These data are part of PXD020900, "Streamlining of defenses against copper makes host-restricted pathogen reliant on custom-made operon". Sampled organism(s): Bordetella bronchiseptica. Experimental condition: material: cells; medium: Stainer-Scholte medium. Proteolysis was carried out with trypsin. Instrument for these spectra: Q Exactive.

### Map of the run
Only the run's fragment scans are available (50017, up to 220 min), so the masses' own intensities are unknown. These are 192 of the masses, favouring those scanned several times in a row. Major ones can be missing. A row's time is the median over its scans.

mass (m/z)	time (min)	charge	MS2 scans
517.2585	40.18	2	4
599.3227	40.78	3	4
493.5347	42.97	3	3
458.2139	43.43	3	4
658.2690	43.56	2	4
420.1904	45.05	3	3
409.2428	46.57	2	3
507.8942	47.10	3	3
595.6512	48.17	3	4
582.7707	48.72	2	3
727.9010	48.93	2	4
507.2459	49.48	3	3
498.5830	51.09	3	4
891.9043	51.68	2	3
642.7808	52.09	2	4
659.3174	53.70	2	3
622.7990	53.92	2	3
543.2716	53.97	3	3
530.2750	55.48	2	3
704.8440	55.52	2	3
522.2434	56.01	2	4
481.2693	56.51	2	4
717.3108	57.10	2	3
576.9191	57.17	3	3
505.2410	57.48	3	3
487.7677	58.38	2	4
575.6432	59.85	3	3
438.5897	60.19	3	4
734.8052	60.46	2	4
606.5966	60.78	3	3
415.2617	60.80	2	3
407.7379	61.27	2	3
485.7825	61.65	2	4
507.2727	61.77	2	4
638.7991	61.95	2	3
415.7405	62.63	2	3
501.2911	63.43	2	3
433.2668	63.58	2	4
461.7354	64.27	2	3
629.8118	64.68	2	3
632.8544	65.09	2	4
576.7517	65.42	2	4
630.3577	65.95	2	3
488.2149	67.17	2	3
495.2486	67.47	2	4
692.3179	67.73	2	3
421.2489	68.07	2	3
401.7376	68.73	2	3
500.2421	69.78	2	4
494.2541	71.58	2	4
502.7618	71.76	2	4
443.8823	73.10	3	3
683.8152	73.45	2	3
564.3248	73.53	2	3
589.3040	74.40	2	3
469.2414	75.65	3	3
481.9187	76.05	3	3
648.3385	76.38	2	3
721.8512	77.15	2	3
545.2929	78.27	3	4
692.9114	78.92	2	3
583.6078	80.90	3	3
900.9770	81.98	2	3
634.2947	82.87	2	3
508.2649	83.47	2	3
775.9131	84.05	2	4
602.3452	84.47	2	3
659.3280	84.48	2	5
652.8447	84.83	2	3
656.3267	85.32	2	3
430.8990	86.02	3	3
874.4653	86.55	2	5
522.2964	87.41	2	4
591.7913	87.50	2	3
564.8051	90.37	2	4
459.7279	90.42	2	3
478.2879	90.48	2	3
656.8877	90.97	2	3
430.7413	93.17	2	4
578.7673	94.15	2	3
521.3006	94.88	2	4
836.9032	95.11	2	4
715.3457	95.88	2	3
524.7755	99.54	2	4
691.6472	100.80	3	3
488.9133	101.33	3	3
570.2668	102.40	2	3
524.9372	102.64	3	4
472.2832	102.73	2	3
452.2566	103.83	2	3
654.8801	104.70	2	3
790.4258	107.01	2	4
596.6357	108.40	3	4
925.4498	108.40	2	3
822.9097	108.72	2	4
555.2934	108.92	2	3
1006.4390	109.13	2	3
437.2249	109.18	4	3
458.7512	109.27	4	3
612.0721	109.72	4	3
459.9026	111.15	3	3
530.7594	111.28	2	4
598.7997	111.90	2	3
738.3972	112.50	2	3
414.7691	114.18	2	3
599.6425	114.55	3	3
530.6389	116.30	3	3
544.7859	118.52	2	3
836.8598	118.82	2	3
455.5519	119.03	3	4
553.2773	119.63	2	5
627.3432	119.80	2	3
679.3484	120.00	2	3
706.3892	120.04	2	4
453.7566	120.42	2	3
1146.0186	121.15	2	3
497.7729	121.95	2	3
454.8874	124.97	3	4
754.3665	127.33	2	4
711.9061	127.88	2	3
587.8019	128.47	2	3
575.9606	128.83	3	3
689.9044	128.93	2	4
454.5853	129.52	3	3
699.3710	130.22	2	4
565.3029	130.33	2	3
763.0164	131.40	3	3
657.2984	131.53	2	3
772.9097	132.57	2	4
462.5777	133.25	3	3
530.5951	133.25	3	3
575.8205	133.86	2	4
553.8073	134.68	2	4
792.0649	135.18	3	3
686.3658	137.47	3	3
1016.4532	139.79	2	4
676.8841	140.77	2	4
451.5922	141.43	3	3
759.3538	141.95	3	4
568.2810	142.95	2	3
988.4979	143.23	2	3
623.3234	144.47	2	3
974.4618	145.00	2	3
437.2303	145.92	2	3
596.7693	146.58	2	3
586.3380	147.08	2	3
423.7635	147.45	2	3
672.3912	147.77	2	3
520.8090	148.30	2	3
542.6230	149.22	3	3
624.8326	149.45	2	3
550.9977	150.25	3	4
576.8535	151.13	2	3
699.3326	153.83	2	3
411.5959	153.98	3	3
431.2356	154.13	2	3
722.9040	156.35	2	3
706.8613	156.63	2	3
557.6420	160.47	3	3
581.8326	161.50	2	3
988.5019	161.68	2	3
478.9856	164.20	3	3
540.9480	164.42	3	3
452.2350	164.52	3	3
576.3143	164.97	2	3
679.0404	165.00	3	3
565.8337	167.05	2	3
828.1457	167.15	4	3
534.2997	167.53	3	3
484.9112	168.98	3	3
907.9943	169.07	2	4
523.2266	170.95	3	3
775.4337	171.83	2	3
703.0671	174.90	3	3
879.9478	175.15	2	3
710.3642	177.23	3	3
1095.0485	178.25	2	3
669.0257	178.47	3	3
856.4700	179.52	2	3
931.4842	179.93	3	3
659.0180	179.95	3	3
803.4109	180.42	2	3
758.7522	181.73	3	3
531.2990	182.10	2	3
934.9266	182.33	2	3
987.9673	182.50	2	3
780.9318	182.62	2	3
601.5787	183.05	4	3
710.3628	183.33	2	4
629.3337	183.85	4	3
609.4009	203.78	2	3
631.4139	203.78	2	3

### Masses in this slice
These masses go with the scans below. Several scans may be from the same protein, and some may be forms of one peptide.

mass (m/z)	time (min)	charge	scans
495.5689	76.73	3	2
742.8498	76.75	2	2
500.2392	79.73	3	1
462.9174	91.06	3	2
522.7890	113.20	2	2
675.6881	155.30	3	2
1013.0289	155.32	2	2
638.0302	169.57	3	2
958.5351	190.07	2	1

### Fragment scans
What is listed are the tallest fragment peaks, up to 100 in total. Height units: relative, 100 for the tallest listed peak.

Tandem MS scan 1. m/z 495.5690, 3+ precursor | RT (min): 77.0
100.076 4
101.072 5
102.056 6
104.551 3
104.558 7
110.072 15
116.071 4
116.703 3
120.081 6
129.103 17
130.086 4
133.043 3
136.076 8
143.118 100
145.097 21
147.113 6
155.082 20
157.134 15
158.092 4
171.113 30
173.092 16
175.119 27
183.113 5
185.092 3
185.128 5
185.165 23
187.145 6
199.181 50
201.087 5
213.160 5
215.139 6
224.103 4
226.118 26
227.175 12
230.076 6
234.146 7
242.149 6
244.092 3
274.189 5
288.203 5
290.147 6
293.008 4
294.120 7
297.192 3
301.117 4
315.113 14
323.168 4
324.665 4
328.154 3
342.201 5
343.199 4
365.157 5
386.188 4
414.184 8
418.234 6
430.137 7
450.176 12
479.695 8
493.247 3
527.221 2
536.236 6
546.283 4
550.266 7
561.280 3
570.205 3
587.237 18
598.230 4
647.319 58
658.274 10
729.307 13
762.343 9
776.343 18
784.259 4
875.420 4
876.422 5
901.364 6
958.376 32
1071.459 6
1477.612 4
Fragment ions: y1 +R at 175.119, y2 +D at 290.147, y3 +C(+57.02) at 450.176, y4 +H at 587.237, y4^2 at 294.120, y5 +A at 658.274, y6 +A at 729.307, y6^2 at 365.157, y8 +GD at 901.364, y9 +G at 958.376, y9^2 at 479.695, y10 +L at 1071.459, y10^2 at 536.236, b2 +GI at 171.113, b3 +A at 242.149, b4 +T at 343.199, y1-NH3 at 158.092, y4-NH3 at 570.205, y10-H2O^2 at 527.221, a2 at 143.118, int(GGD) at 230.076, int(GDA) at 244.092, int(GGDA) at 301.117, immonium H at 110.072, immonium C(cam) at 133.043
Peptide call: GIATALGGDAAHC(+57.02)DR [secure]
From: Glycine--tRNA ligase beta subunit (glyS, A0A0H3LQ89)

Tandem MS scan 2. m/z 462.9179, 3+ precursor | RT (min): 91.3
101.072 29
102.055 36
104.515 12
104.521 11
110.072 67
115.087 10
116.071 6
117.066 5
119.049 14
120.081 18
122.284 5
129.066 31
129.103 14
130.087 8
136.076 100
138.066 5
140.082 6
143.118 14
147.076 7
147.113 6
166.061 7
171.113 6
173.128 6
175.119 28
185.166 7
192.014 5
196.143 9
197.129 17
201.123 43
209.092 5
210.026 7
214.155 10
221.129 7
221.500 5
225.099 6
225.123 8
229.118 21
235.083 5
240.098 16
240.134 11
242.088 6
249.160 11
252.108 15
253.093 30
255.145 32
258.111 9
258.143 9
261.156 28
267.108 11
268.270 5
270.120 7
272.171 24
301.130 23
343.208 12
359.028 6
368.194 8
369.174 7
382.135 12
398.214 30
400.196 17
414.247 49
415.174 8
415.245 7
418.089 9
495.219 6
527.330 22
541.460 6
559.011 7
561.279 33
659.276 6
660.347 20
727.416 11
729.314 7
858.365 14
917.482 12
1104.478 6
Fragment ions: y1 +K at 147.113, y2 +N at 261.156, y3 +H at 398.214, y4 +Y at 561.279, y5 +V at 660.347, y8 +GSI at 917.482, b2 +VE at 229.118, y1-H2O at 129.103, y1-NH3 at 130.087, a2 at 201.123, int(LGS-H2O) at 240.134, int(LGS) at 258.143, int(VYH) at 400.196, int(YHN) at 415.174, immonium Q at 101.072, immonium E at 102.055, immonium H at 110.072, immonium Y at 136.076
Peptide call: VEQLGSIVYHNK [secure]
From: Glycine--tRNA ligase beta subunit (glyS, A0A0H3LQ89)

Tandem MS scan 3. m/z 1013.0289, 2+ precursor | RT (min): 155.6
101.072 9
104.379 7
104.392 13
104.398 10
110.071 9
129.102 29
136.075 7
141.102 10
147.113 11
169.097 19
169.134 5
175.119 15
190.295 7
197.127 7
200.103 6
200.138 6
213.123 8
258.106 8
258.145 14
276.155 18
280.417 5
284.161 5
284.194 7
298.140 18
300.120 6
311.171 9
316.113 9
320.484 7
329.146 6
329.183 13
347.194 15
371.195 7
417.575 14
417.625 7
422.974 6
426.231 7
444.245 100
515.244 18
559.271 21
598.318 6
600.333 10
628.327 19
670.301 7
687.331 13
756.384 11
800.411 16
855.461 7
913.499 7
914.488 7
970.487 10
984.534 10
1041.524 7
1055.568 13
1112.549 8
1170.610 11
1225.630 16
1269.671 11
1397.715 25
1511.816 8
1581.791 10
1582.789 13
Fragment ions: y1 +K at 147.113, y2 +E at 276.155, y3 +A at 347.194, y4 +P at 444.245, y5 +D at 559.271, y6 +Q at 687.331, y7 +L at 800.411, y8 +L at 913.499, y9 +A at 984.534, y10 +A at 1055.568, y11 +D at 1170.610, y12 +V at 1269.671, y14 +GA at 1397.715, b2 +KA at 200.138, b3 +E at 329.183, b5 +GE at 515.244, b6 +I at 628.327, b8 +GA at 756.384, b9 +V at 855.461, b10 +D at 970.487, b11 +A at 1041.524, b12 +A at 1112.549, b13 +L at 1225.630, b16 +LQD at 1581.791, y1-H2O at 129.102, y2-H2O at 258.145, y4-H2O at 426.231, y6-NH3 at 670.301, b3-H2O at 311.171, a6 at 600.333, int(PA-CO) at 141.102, int(PA) at 169.097, int(AEG) at 258.106, int(PAE) at 298.140, int(EGE) at 316.113, immonium Q at 101.072, b16 iso1 at 1582.789
Peptide call: KAEGEIGAVDAALLQDPAEK [secure]
From: Glycine--tRNA ligase beta subunit (glyS, A0A0H3LQ89)

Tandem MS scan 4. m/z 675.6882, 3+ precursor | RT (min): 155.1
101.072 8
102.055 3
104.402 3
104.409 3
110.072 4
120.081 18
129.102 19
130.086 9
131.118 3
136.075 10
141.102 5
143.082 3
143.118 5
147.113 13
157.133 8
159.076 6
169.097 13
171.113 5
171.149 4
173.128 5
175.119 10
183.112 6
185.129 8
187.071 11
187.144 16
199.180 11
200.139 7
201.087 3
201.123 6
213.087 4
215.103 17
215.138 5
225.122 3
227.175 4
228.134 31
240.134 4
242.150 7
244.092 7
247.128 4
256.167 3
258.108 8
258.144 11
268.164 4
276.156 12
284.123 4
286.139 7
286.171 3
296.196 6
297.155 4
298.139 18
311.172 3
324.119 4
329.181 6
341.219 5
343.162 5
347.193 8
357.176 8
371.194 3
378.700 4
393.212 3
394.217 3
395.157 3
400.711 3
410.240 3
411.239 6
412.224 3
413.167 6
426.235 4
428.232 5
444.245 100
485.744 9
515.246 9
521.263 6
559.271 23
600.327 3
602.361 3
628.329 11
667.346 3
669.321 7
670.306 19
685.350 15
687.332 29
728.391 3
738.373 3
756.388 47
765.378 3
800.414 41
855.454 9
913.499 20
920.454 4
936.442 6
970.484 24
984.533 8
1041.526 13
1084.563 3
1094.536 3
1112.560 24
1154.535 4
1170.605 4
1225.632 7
The same neutral mass as scan 3, in a different charge state. The peaks in common include scan 3's y3, y4, y5, y6, y7, y8, y9 and y11.
Fragment ions: y1 +K at 147.113, y2 +E at 276.156, y3 +A at 347.193, y4 +P at 444.245, y5 +D at 559.271, y6 +Q at 687.332, y7 +L at 800.414, y7^2 at 400.711, y8 +L at 913.499, y9 +A at 984.533, y11 +DA at 1170.605, b2 +KA at 200.139, b3 +E at 329.181, b5 +GE at 515.246, b6 +I at 628.329, b7 +G at 685.350, b8 +A at 756.388, b8^2 at 378.700, b9 +V at 855.454, b9^2 at 428.232, b10 +D at 970.484, b10^2 at 485.744, b11 +A at 1041.526, b11^2 at 521.263, b12 +A at 1112.560, b13 +L at 1225.632, y1-H2O at 129.102, y1-NH3 at 130.086, y2-H2O at 258.144, y4-H2O at 426.235, y6-H2O at 669.321, y6-NH3 at 670.306, b2-NH3 at 183.112, b3-H2O at 311.172, b7-H2O at 667.346, b8-H2O at 738.373, a8 at 728.391, a12 at 1084.563, int(PA-CO) at 141.102, int(AA) at 143.082, int(IG-CO) at 143.118, int(AL-CO) at 157.133, int(EG-CO) at 159.076, int(PA) at 169.097, int(IG) at 171.113, int(AL) at 185.129, int(EG) at 187.071, int(LL-CO) at 199.180, int(AE) at 201.087, int(DP) at 213.087, int(VD) at 215.103, int(LL) at 227.175, int(GAV) at 228.134, int(LQ) at 242.150, int(QD) at 244.092, int(AAL) at 256.167, int(AEG) at 258.108, int(DPA) at 284.123, int(AVD) at 286.139, int(PAE) at 298.139, int(IGAV) at 341.219, int(GAVD) at 343.162, int(LQD) at 357.176, int(EIGA) at 371.194, int(DPAE) at 413.167, immonium Q at 101.072, immonium E at 102.055
Peptide call: KAEGEIGAVDAALLQDPAEK [secure]
From: Glycine--tRNA ligase beta subunit (glyS, A0A0H3LQ89)

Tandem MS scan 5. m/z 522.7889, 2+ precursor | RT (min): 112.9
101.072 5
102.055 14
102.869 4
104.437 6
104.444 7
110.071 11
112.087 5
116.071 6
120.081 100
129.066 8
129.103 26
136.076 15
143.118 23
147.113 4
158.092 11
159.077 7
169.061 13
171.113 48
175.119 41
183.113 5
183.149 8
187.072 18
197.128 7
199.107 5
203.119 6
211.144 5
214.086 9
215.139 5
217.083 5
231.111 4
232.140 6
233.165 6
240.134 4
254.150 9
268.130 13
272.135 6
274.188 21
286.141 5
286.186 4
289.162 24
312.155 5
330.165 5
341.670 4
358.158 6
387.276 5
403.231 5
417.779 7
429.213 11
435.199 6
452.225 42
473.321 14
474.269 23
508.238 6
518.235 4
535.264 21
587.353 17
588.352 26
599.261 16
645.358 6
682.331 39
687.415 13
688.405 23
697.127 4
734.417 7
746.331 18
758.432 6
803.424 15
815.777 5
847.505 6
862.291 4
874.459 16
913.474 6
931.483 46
Fragment ions: y1 +R at 175.119, y2 +V at 274.188, y3 +E at 403.231, y4 +A at 474.269, y5 +L at 587.353, y6 +T at 688.405, y7 +D at 803.424, y8 +A at 874.459, y9 +G at 931.483, b2 +IG at 171.113, y1-NH3 at 158.092, y9-H2O at 913.474, a2 at 143.118, int(DTL-H2O) at 312.155, int(DTL) at 330.165, immonium E at 102.055, immonium R-NH3 at 112.087
Peptide call: IGADTLAEVR [secure]
From: Glycine--tRNA ligase beta subunit (glyS, A0A0H3LQ89)
Likely also present: EGIFM(+15.99)YGGR (2+), giving b2 at 187.072, y2 at 232.140, y3 at 289.162, y4 at 452.225, y5 at 599.261, y6 at 746.331

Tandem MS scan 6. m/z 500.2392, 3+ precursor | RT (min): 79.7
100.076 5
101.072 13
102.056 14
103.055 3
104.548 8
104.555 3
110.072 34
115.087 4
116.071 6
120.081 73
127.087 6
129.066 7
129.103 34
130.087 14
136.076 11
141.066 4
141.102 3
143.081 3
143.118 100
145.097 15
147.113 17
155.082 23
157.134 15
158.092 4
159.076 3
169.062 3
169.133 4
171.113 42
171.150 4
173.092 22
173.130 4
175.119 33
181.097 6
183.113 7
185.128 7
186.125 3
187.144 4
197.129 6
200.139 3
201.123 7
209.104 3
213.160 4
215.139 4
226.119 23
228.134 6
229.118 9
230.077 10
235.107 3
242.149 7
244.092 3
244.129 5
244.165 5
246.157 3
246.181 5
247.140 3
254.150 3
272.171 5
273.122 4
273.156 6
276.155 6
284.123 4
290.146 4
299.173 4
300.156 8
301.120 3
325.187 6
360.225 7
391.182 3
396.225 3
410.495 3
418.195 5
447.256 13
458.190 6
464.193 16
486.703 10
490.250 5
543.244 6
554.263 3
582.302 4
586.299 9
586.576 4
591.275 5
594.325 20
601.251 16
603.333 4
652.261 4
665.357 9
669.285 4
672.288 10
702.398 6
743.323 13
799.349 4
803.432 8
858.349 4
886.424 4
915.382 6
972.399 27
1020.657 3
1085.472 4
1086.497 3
Compared with scan 1, this peptide measures about 14.01 Da heavier. Shared peaks include that scan's b2, b3, y1 and y2. Moved by the same mass: scan 1's y3 to 464.193, y4 to 601.251, y5 to 672.288, y6 to 743.323, y8 to 915.382.
Fragment ions: y1 +R at 175.119, y2 +D at 290.146, y3 +C(+71.04) at 464.193, y4 +H at 601.251, y5 +A at 672.288, y6 +A at 743.323, y7 +D at 858.349, y8 +G at 915.382, y8^2 at 458.190, y9 +G at 972.399, y9^2 at 486.703, y10 +L at 1085.472, y10^2 at 543.244, b2 +GI at 171.113, b3 +A at 242.149, y1-NH3 at 158.092, y2-NH3 at 273.122, b4-H2O at 325.187, b5-H2O at 396.225, a2 at 143.118, int(ATA-H2O) at 226.119, int(LGG) at 228.134, int(GGD) at 230.077, int(GDA) at 244.092, int(ATA) at 244.129, int(ALGG) at 299.173, immonium H at 110.072
Peptide call: GIATALGGDAAHC(+71.04)DR [favoured]
From: Glycine--tRNA ligase beta subunit (glyS, A0A0H3LQ89), if the peptide is right

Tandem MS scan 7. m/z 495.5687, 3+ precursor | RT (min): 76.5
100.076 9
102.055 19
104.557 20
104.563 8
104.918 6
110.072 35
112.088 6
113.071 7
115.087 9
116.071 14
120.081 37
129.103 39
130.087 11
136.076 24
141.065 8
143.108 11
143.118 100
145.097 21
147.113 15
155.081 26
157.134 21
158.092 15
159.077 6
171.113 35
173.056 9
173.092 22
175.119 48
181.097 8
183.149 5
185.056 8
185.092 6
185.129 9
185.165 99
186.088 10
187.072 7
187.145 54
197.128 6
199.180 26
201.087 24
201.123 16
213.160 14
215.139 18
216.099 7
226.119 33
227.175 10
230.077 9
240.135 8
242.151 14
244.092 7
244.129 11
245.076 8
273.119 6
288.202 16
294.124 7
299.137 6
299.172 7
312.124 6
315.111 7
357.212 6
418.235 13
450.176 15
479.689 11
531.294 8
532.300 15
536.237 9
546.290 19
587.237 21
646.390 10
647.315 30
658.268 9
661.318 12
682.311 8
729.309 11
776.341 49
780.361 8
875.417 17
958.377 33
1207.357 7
Same precursor as scan 1. Recurring here: scan 1's y3, y4, y4^2, y5, y6, y9, y9^2 and y10^2.
Fragment ions: y1 +R at 175.119, y3 +C(+57.02)D at 450.176, y4 +H at 587.237, y4^2 at 294.124, y5 +A at 658.268, y6 +A at 729.309, y9 +GGD at 958.377, y9^2 at 479.689, y10^2 +L at 536.237, b2 +GI at 171.113, b3 +A at 242.151, y1-NH3 at 158.092, y2-NH3 at 273.119, a2 at 143.118, int(ATA-H2O) at 226.119, int(GGD) at 230.077, int(GDA) at 244.092, int(ATA) at 244.129, int(ALGG) at 299.172, int(IATA) at 357.212, immonium H at 110.072, immonium R-NH3 at 112.088
Peptide call: GIATALGGDAAHC(+57.02)DR [secure]
From: Glycine--tRNA ligase beta subunit (glyS, A0A0H3LQ89)

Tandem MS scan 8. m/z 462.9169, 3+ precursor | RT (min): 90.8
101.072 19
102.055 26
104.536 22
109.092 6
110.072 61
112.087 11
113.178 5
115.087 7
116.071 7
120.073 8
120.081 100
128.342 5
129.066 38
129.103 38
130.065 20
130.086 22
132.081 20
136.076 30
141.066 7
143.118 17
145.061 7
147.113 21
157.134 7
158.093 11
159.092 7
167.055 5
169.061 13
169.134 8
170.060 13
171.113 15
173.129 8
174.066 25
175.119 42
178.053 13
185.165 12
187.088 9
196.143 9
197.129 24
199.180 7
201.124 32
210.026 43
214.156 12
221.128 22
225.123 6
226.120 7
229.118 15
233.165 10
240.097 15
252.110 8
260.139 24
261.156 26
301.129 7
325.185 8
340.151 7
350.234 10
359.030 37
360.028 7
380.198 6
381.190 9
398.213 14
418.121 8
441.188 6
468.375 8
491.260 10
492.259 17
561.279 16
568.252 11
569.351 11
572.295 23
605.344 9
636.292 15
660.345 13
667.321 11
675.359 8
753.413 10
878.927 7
The same precursor as scan 2. Shared peaks include scan 2's b2, y1, y2, y3, y4 and y5.
Fragment ions: y1 +K at 147.113, y2 +N at 261.156, y3 +H at 398.213, y4 +Y at 561.279, y5 +V at 660.345, b2 +VE at 229.118, y1-H2O at 129.103, y1-NH3 at 130.086, y3-NH3 at 381.190, b3-NH3 at 340.151, a2 at 201.124, immonium Q at 101.072, immonium E at 102.055, immonium H at 110.072, immonium Y at 136.076
Peptide call: VEQLGSIVYHNK [secure]
From: Glycine--tRNA ligase beta subunit (glyS, A0A0H3LQ89)

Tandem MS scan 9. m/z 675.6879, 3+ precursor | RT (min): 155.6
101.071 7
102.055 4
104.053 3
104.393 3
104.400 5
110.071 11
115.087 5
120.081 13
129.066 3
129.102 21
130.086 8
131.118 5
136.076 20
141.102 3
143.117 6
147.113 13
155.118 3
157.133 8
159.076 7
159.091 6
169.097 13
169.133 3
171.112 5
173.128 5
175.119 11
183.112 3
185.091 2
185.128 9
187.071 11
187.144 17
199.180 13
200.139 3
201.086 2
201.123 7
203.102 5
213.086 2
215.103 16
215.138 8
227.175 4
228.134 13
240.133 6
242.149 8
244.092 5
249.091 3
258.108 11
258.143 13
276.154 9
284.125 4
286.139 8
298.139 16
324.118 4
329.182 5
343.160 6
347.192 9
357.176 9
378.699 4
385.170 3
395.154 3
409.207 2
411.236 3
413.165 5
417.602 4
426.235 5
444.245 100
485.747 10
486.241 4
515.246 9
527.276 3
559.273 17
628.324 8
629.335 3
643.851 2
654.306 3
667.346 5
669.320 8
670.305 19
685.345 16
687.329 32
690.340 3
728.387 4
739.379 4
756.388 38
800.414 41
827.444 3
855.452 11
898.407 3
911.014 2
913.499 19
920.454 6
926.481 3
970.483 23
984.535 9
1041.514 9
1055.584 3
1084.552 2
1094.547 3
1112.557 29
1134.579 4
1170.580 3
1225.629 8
The same precursor as scan 4. Shared peaks include scan 4's y2, y3, y4, y5, y6, y7, y8 and y9.
Fragment ions: y1 +K at 147.113, y2 +E at 276.154, y3 +A at 347.192, y4 +P at 444.245, y5 +D at 559.273, y6 +Q at 687.329, y7 +L at 800.414, y8 +L at 913.499, y9 +A at 984.535, b2 +KA at 200.139, b3 +E at 329.182, b5 +GE at 515.246, b6 +I at 628.324, b7 +G at 685.345, b8 +A at 756.388, b8^2 at 378.699, b9 +V at 855.452, b10 +D at 970.483, b10^2 at 485.747, b11 +A at 1041.514, b12 +A at 1112.557, y1-H2O at 129.102, y1-NH3 at 130.086, y2-H2O at 258.143, y4-H2O at 426.235, y6-H2O at 669.320, y6-NH3 at 670.305, b2-NH3 at 183.112, b4-NH3^2 at 185.091, b7-H2O at 667.346, b12-H2O at 1094.547, int(GA) at 129.066, int(PA-CO) at 141.102, int(IG-CO) at 143.117, int(AL-CO) at 157.133, int(EG-CO) at 159.076, int(PA) at 169.097, int(IG) at 171.112, int(AL) at 185.128, int(EG) at 187.071, int(LL-CO) at 199.180, int(AE) at 201.086, int(DP) at 213.086, int(VD) at 215.103, int(LL) at 227.175, int(GAV) at 228.134, int(LQ) at 242.149, int(QD) at 244.092, int(AEG) at 258.108, int(DPA) at 284.125, int(AVD) at 286.139, int(PAE) at 298.139, int(GAVD) at 343.160, int(LQD) at 357.176, int(DPAE) at 413.165, immonium Q at 101.071, immonium E at 102.055
Peptide call: KAEGEIGAVDAALLQDPAEK [secure]
From: Glycine--tRNA ligase beta subunit (glyS, A0A0H3LQ89)

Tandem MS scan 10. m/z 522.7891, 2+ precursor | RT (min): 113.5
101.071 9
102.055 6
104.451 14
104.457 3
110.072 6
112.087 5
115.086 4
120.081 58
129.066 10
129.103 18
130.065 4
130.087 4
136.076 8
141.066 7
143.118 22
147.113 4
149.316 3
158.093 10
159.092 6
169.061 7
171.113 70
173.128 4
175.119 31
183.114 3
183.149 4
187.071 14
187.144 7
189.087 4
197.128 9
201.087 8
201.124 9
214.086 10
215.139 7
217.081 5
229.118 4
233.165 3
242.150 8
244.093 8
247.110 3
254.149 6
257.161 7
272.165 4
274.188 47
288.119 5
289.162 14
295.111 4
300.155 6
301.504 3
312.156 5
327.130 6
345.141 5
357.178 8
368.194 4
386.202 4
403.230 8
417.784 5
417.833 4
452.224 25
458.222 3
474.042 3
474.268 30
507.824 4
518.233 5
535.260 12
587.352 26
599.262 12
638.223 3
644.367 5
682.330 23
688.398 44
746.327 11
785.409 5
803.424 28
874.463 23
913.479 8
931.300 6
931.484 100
The same precursor as scan 5. Shared peaks include scan 5's y2, y3, y4, y5, y6, y7, y8 and y9.
Fragment ions: y1 +R at 175.119, y2 +V at 274.188, y3 +E at 403.230, y4 +A at 474.268, y5 +L at 587.352, y6 +T at 688.398, y7 +D at 803.424, y8 +A at 874.463, y9 +G at 931.484, b2 +IG at 171.113, b3 +A at 242.150, b4 +D at 357.178, b5 +T at 458.222, y1-NH3 at 158.093, y2-NH3 at 257.161, y3-NH3 at 386.202, y7-H2O at 785.409, y9-H2O at 913.479, a2 at 143.118, int(GA-CO) at 101.071, int(GA) at 129.066, int(TL-CO) at 187.144, int(DT-CO) at 189.087, int(TL-H2O) at 197.128, int(AE) at 201.087, int(EV-CO) at 201.124, int(TL) at 215.139, int(DT) at 217.081, int(EV) at 229.118, int(GAD) at 244.093, int(ADT) at 288.119, int(GADT) at 345.141, immonium E at 102.055, immonium R-NH3 at 112.087
Peptide call: IGADTLAEVR [secure]
From: Glycine--tRNA ligase beta subunit (glyS, A0A0H3LQ89)
Likely also present: EGIFM(+15.99)YGGR (2+), giving b2 at 187.071, y3 at 289.162, b3 at 300.155, y4 at 452.224, y5 at 599.262, y6 at 746.327

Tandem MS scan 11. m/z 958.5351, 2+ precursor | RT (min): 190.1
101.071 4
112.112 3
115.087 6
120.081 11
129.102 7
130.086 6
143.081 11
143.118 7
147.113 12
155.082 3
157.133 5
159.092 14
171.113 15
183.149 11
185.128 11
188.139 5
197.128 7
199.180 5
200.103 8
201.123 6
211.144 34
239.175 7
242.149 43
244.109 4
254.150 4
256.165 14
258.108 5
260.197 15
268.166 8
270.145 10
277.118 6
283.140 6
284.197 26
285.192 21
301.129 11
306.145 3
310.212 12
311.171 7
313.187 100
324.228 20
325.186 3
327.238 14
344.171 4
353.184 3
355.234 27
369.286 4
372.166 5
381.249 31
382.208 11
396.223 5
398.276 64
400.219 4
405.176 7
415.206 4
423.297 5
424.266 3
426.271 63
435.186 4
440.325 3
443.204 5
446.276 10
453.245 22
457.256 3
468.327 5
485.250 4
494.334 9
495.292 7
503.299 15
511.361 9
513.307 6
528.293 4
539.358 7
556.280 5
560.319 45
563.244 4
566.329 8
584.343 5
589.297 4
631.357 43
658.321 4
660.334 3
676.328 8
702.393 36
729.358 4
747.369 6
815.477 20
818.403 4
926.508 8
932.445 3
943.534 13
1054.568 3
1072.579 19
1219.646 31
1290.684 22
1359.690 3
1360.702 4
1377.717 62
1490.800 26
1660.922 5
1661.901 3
Fragment ions: y1 +K at 147.113, y2 +L at 260.197, y3 +W at 446.276, y4 +G at 503.299, y5 +G at 560.319, y6 +A at 631.357, y7 +A at 702.393, y8 +L at 815.477, y9 +Q at 943.534, y10 +E at 1072.579, y11 +F at 1219.646, y12 +A at 1290.684, y13 +S at 1377.717, y14 +I at 1490.800, b2 +AA at 143.081, b3 +L at 256.165, b4 +G at 313.187, b5 +L at 426.271, b6 +I at 539.358, y1-H2O at 129.102, y1-NH3 at 130.086, y9-NH3 at 926.508, y10-H2O at 1054.568, a2 at 115.087, a4 at 285.192, a5 at 398.276, a6 at 511.361, int(LG-CO) at 143.118, int(AL-CO) at 157.133, int(LG) at 171.113, int(AL) at 185.128, int(AAG) at 200.103, int(IS) at 201.123, int(QL) at 242.149, int(GW) at 244.109, int(EQ) at 258.108, int(FE) at 277.118, int(LGL) at 284.197, int(GGW) at 301.129, int(SAF) at 306.145, int(ALGL) at 355.234, int(AGGW) at 372.166, int(FEQ) at 405.176, int(SAFE) at 435.186, immonium Q at 101.071, immonium F at 120.081, immonium W at 159.092
Peptide call: AALGLISAFEQLAAGGWLK [secure]
From: Glycine--tRNA ligase beta subunit (glyS, A0A0H3LQ89)

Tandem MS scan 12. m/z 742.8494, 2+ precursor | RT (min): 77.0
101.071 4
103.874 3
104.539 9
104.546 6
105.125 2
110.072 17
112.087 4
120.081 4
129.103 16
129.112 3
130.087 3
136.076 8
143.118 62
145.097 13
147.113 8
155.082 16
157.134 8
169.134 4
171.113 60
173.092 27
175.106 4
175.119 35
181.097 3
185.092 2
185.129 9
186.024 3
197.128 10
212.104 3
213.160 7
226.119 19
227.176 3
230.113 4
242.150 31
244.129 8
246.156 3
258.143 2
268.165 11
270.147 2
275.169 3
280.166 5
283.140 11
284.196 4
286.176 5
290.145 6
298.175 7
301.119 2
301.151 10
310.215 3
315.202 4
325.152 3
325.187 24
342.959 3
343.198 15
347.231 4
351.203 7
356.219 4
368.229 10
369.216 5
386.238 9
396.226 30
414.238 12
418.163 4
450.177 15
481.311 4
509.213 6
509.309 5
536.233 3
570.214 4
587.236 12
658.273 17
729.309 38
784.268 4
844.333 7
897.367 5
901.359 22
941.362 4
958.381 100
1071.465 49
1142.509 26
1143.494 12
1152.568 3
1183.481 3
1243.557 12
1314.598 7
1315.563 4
The same neutral mass as scan 7, in a different charge state. Shared peaks include that scan's b3, y1, y3, y4, y5, y6, y9 and y10^2.
Fragment ions: y1 +R at 175.119, y2 +D at 290.145, y3 +C(+57.02) at 450.177, y4 +H at 587.236, y5 +A at 658.273, y6 +A at 729.309, y7 +D at 844.333, y8 +G at 901.359, y9 +G at 958.381, y10 +L at 1071.465, y10^2 at 536.233, y11 +A at 1142.509, y12 +T at 1243.557, y13 +A at 1314.598, b2 +GI at 171.113, b3 +A at 242.150, b4 +T at 343.198, b5 +A at 414.238, y4-NH3 at 570.214, y9-NH3 at 941.362, b4-H2O at 325.187, b5-H2O at 396.226, b6-H2O at 509.309, a2 at 143.118, a4 at 315.202, a5 at 386.238, int(AT-CO) at 145.097, int(AT-H2O) at 155.082, int(IA-CO) at 157.134, int(AT) at 173.092, int(IA) at 185.129, int(ATA-H2O) at 226.119, int(ATA) at 244.129, int(IAT-H2O) at 268.165, int(IAT) at 286.176, immonium H at 110.072, immonium R-NH3 at 112.087, immonium R at 129.112
Peptide call: GIATALGGDAAHC(+57.02)DR [secure]
From: Glycine--tRNA ligase beta subunit (glyS, A0A0H3LQ89)

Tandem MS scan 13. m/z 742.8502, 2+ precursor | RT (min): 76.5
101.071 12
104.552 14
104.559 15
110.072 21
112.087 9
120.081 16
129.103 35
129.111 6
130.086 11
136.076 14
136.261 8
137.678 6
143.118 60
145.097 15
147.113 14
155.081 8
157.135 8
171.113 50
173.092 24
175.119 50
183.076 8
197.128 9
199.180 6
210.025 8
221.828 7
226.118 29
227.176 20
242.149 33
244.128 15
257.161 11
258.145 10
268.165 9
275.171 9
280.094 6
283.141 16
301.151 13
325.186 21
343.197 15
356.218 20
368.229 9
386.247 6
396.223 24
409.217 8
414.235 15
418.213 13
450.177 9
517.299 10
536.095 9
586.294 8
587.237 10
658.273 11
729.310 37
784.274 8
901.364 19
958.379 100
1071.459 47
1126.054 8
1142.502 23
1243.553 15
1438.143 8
The same neutral mass as scan 1, in a different charge state. The peaks in common include that scan's y1, y3, y4, y5, y6, y8, y9 and y10.
Fragment ions: y1 +R at 175.119, y3 +C(+57.02)D at 450.177, y4 +H at 587.237, y5 +A at 658.273, y6 +A at 729.310, y8 +GD at 901.364, y9 +G at 958.379, y10 +L at 1071.459, y11 +A at 1142.502, y12 +T at 1243.553, b2 +GI at 171.113, b3 +A at 242.149, b4 +T at 343.197, b5 +A at 414.235, b4-H2O at 325.186, b5-H2O at 396.223, a2 at 143.118, int(AT-CO) at 145.097, int(AT-H2O) at 155.081, int(AT) at 173.092, int(ATA-H2O) at 226.118, int(ATA) at 244.128, immonium H at 110.072, immonium R-NH3 at 112.087
Peptide call: GIATALGGDAAHC(+57.02)DR [secure]
From: Glycine--tRNA ligase beta subunit (glyS, A0A0H3LQ89)

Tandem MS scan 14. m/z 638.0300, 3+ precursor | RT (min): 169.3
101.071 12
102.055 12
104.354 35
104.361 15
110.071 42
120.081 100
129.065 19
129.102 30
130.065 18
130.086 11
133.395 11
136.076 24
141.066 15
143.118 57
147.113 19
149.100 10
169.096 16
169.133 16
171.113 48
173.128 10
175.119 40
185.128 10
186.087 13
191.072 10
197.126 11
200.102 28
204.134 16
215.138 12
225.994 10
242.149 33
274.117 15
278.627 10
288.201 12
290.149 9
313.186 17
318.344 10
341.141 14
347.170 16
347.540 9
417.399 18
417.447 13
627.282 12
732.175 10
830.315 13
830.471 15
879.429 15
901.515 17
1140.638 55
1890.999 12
Fragment ions: y1 +R at 175.119, y9 at 901.515, y12 +PAA at 1140.638, b2 +AV at 171.113, b3 +A at 242.149, b4 +A at 313.186, a2 at 143.118, int(AAF) at 290.149, int(FAQ) at 347.170, immonium Q at 101.071, immonium F at 120.081
Peptide call: AVAAFAQLPAAASLAAANKR [probable]
From: Glycine--tRNA ligase beta subunit (glyS, A0A0H3LQ89)

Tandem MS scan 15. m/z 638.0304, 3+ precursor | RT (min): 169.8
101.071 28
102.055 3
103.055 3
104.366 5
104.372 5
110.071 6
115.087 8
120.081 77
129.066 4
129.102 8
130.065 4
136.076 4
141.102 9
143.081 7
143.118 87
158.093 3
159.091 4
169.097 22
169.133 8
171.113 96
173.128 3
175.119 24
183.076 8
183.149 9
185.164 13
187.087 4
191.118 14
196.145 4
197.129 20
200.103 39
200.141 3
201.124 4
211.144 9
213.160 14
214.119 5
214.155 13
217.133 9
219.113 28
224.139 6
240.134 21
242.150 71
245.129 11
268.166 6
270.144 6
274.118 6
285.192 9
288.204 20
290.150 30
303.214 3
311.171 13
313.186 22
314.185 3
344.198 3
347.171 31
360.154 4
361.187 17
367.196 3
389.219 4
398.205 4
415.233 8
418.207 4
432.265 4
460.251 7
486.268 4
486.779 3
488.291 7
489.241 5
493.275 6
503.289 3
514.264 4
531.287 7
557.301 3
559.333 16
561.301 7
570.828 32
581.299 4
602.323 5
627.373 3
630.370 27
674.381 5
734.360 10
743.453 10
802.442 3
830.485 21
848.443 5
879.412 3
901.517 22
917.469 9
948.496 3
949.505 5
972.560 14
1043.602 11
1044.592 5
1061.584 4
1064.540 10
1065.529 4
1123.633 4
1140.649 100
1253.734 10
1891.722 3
The same precursor as scan 14. Recurring here: that scan's b2, b3, b4, y1, y9 and y12.
Fragment ions: y1 +R at 175.119, y2 +K at 303.214, y4 +AN at 488.291, y5 +A at 559.333, y6 +A at 630.370, y7 +L at 743.453, y8 +S at 830.485, y9 +A at 901.517, y10 +A at 972.560, y10^2 at 486.779, y11 +A at 1043.602, y12 +P at 1140.649, y12^2 at 570.828, y13 +L at 1253.734, y13^2 at 627.373, b2 +AV at 171.113, b3 +A at 242.150, b4 +A at 313.186, b5 +F at 460.251, b6 +A at 531.287, y1-NH3 at 158.093, y12-NH3 at 1123.633, b3-H2O at 224.139, a2 at 143.118, a3 at 214.155, a4 at 285.192, int(AA-CO) at 115.087, int(PA-CO) at 141.102, int(AA) at 143.081, int(PA) at 169.097, int(SL-CO) at 173.128, int(AF-CO) at 191.118, int(AQ) at 200.103, int(SL) at 201.124, int(AAA) at 214.119, int(AF) at 219.113, int(PAA) at 240.134, int(AAF) at 290.150, int(PAAA) at 311.171, int(FAQ) at 347.171, int(AAFA) at 361.187, int(VAAF) at 389.219, int(PAAAS) at 398.205, int(AFAQ) at 418.207, immonium Q at 101.071, immonium F at 120.081
Peptide call: AVAAFAQLPAAASLAAANKR [secure]
From: Glycine--tRNA ligase beta subunit (glyS, A0A0H3LQ89)
Likely also present: IPFDQIGTDLR (2+), giving b2 at 211.144, y2 at 288.204, y5 at 561.301, y6 at 674.381, y7 at 802.442, y8 at 917.469, y9 at 1064.540

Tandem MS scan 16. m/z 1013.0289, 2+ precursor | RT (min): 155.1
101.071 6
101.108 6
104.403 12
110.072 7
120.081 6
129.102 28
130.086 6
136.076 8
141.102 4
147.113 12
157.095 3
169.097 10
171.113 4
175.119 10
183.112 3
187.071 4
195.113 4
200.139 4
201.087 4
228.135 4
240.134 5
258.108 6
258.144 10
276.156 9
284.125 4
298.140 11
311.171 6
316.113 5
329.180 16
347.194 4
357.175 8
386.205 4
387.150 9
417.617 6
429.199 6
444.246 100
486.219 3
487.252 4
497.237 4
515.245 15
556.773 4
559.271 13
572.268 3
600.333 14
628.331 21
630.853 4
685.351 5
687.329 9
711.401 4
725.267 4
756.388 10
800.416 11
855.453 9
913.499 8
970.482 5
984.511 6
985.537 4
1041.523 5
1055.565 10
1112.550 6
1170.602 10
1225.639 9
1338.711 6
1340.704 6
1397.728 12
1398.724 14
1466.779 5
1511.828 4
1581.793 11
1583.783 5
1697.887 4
Same precursor as scan 3. The peaks in common include scan 3's y4, y5, y6, y7, y8, y10, y11 and y14.
Fragment ions: y1 +K at 147.113, y2 +E at 276.156, y3 +A at 347.194, y4 +P at 444.246, y5 +D at 559.271, y6 +Q at 687.329, y7 +L at 800.416, y8 +L at 913.499, y10 +AA at 1055.565, y11 +D at 1170.602, y13 +AV at 1340.704, y14 +G at 1397.728, b2 +KA at 200.139, b3 +E at 329.180, b4 +G at 386.205, b5 +E at 515.245, b6 +I at 628.331, b7 +G at 685.351, b8 +A at 756.388, b9 +V at 855.453, b10 +D at 970.482, b11 +A at 1041.523, b12 +A at 1112.550, b12^2 at 556.773, b13 +L at 1225.639, b14 +L at 1338.711, b15 +Q at 1466.779, b16 +D at 1581.793, y1-H2O at 129.102, y1-NH3 at 130.086, y2-H2O at 258.144, b2-NH3 at 183.112, b3-H2O at 311.171, b5-H2O at 497.237, a1 at 101.108, a5 at 487.252, a6 at 600.333, int(PA-CO) at 141.102, int(PA) at 169.097, int(IG) at 171.113, int(EG) at 187.071, int(AE) at 201.087, int(GAV) at 228.135, int(AEG) at 258.108, int(DPA) at 284.125, int(PAE) at 298.140, int(EGE) at 316.113, int(LQD) at 357.175, int(AEGE) at 387.150, int(EGEI) at 429.199, immonium Q at 101.071, y14 iso1 at 1398.724
Peptide call: KAEGEIGAVDAALLQDPAEK [secure]
From: Glycine--tRNA ligase beta subunit (glyS, A0A0H3LQ89)

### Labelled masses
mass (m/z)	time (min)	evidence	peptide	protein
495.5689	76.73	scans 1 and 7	GIATALGGDAAHC(+57.02)DR	glyS
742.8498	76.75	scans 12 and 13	GIATALGGDAAHC(+57.02)DR	glyS
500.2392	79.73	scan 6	GIATALGGDAAHC(+71.04)DR (uncertain)	glyS, if the peptide is right
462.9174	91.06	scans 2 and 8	VEQLGSIVYHNK	glyS
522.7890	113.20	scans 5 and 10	IGADTLAEVR	glyS
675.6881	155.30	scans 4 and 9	KAEGEIGAVDAALLQDPAEK	glyS
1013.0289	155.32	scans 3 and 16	KAEGEIGAVDAALLQDPAEK	glyS
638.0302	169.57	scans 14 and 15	AVAAFAQLPAAASLAAANKR	glyS
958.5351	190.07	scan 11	AALGLISAFEQLAAGGWLK	glyS

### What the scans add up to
- Scans 1, 2, 3, 4, 5, 7, 8, 9, 10, 11, 12, 13, 14, 15 and 16: 6 peptides of Glycine--tRNA ligase beta subunit (glyS, A0A0H3LQ89). These scans cover residues 361-372, 389-403, 498-516, 541-550, 589-608 and 615-634 of its 712 residues. Scan 6 may belong here too.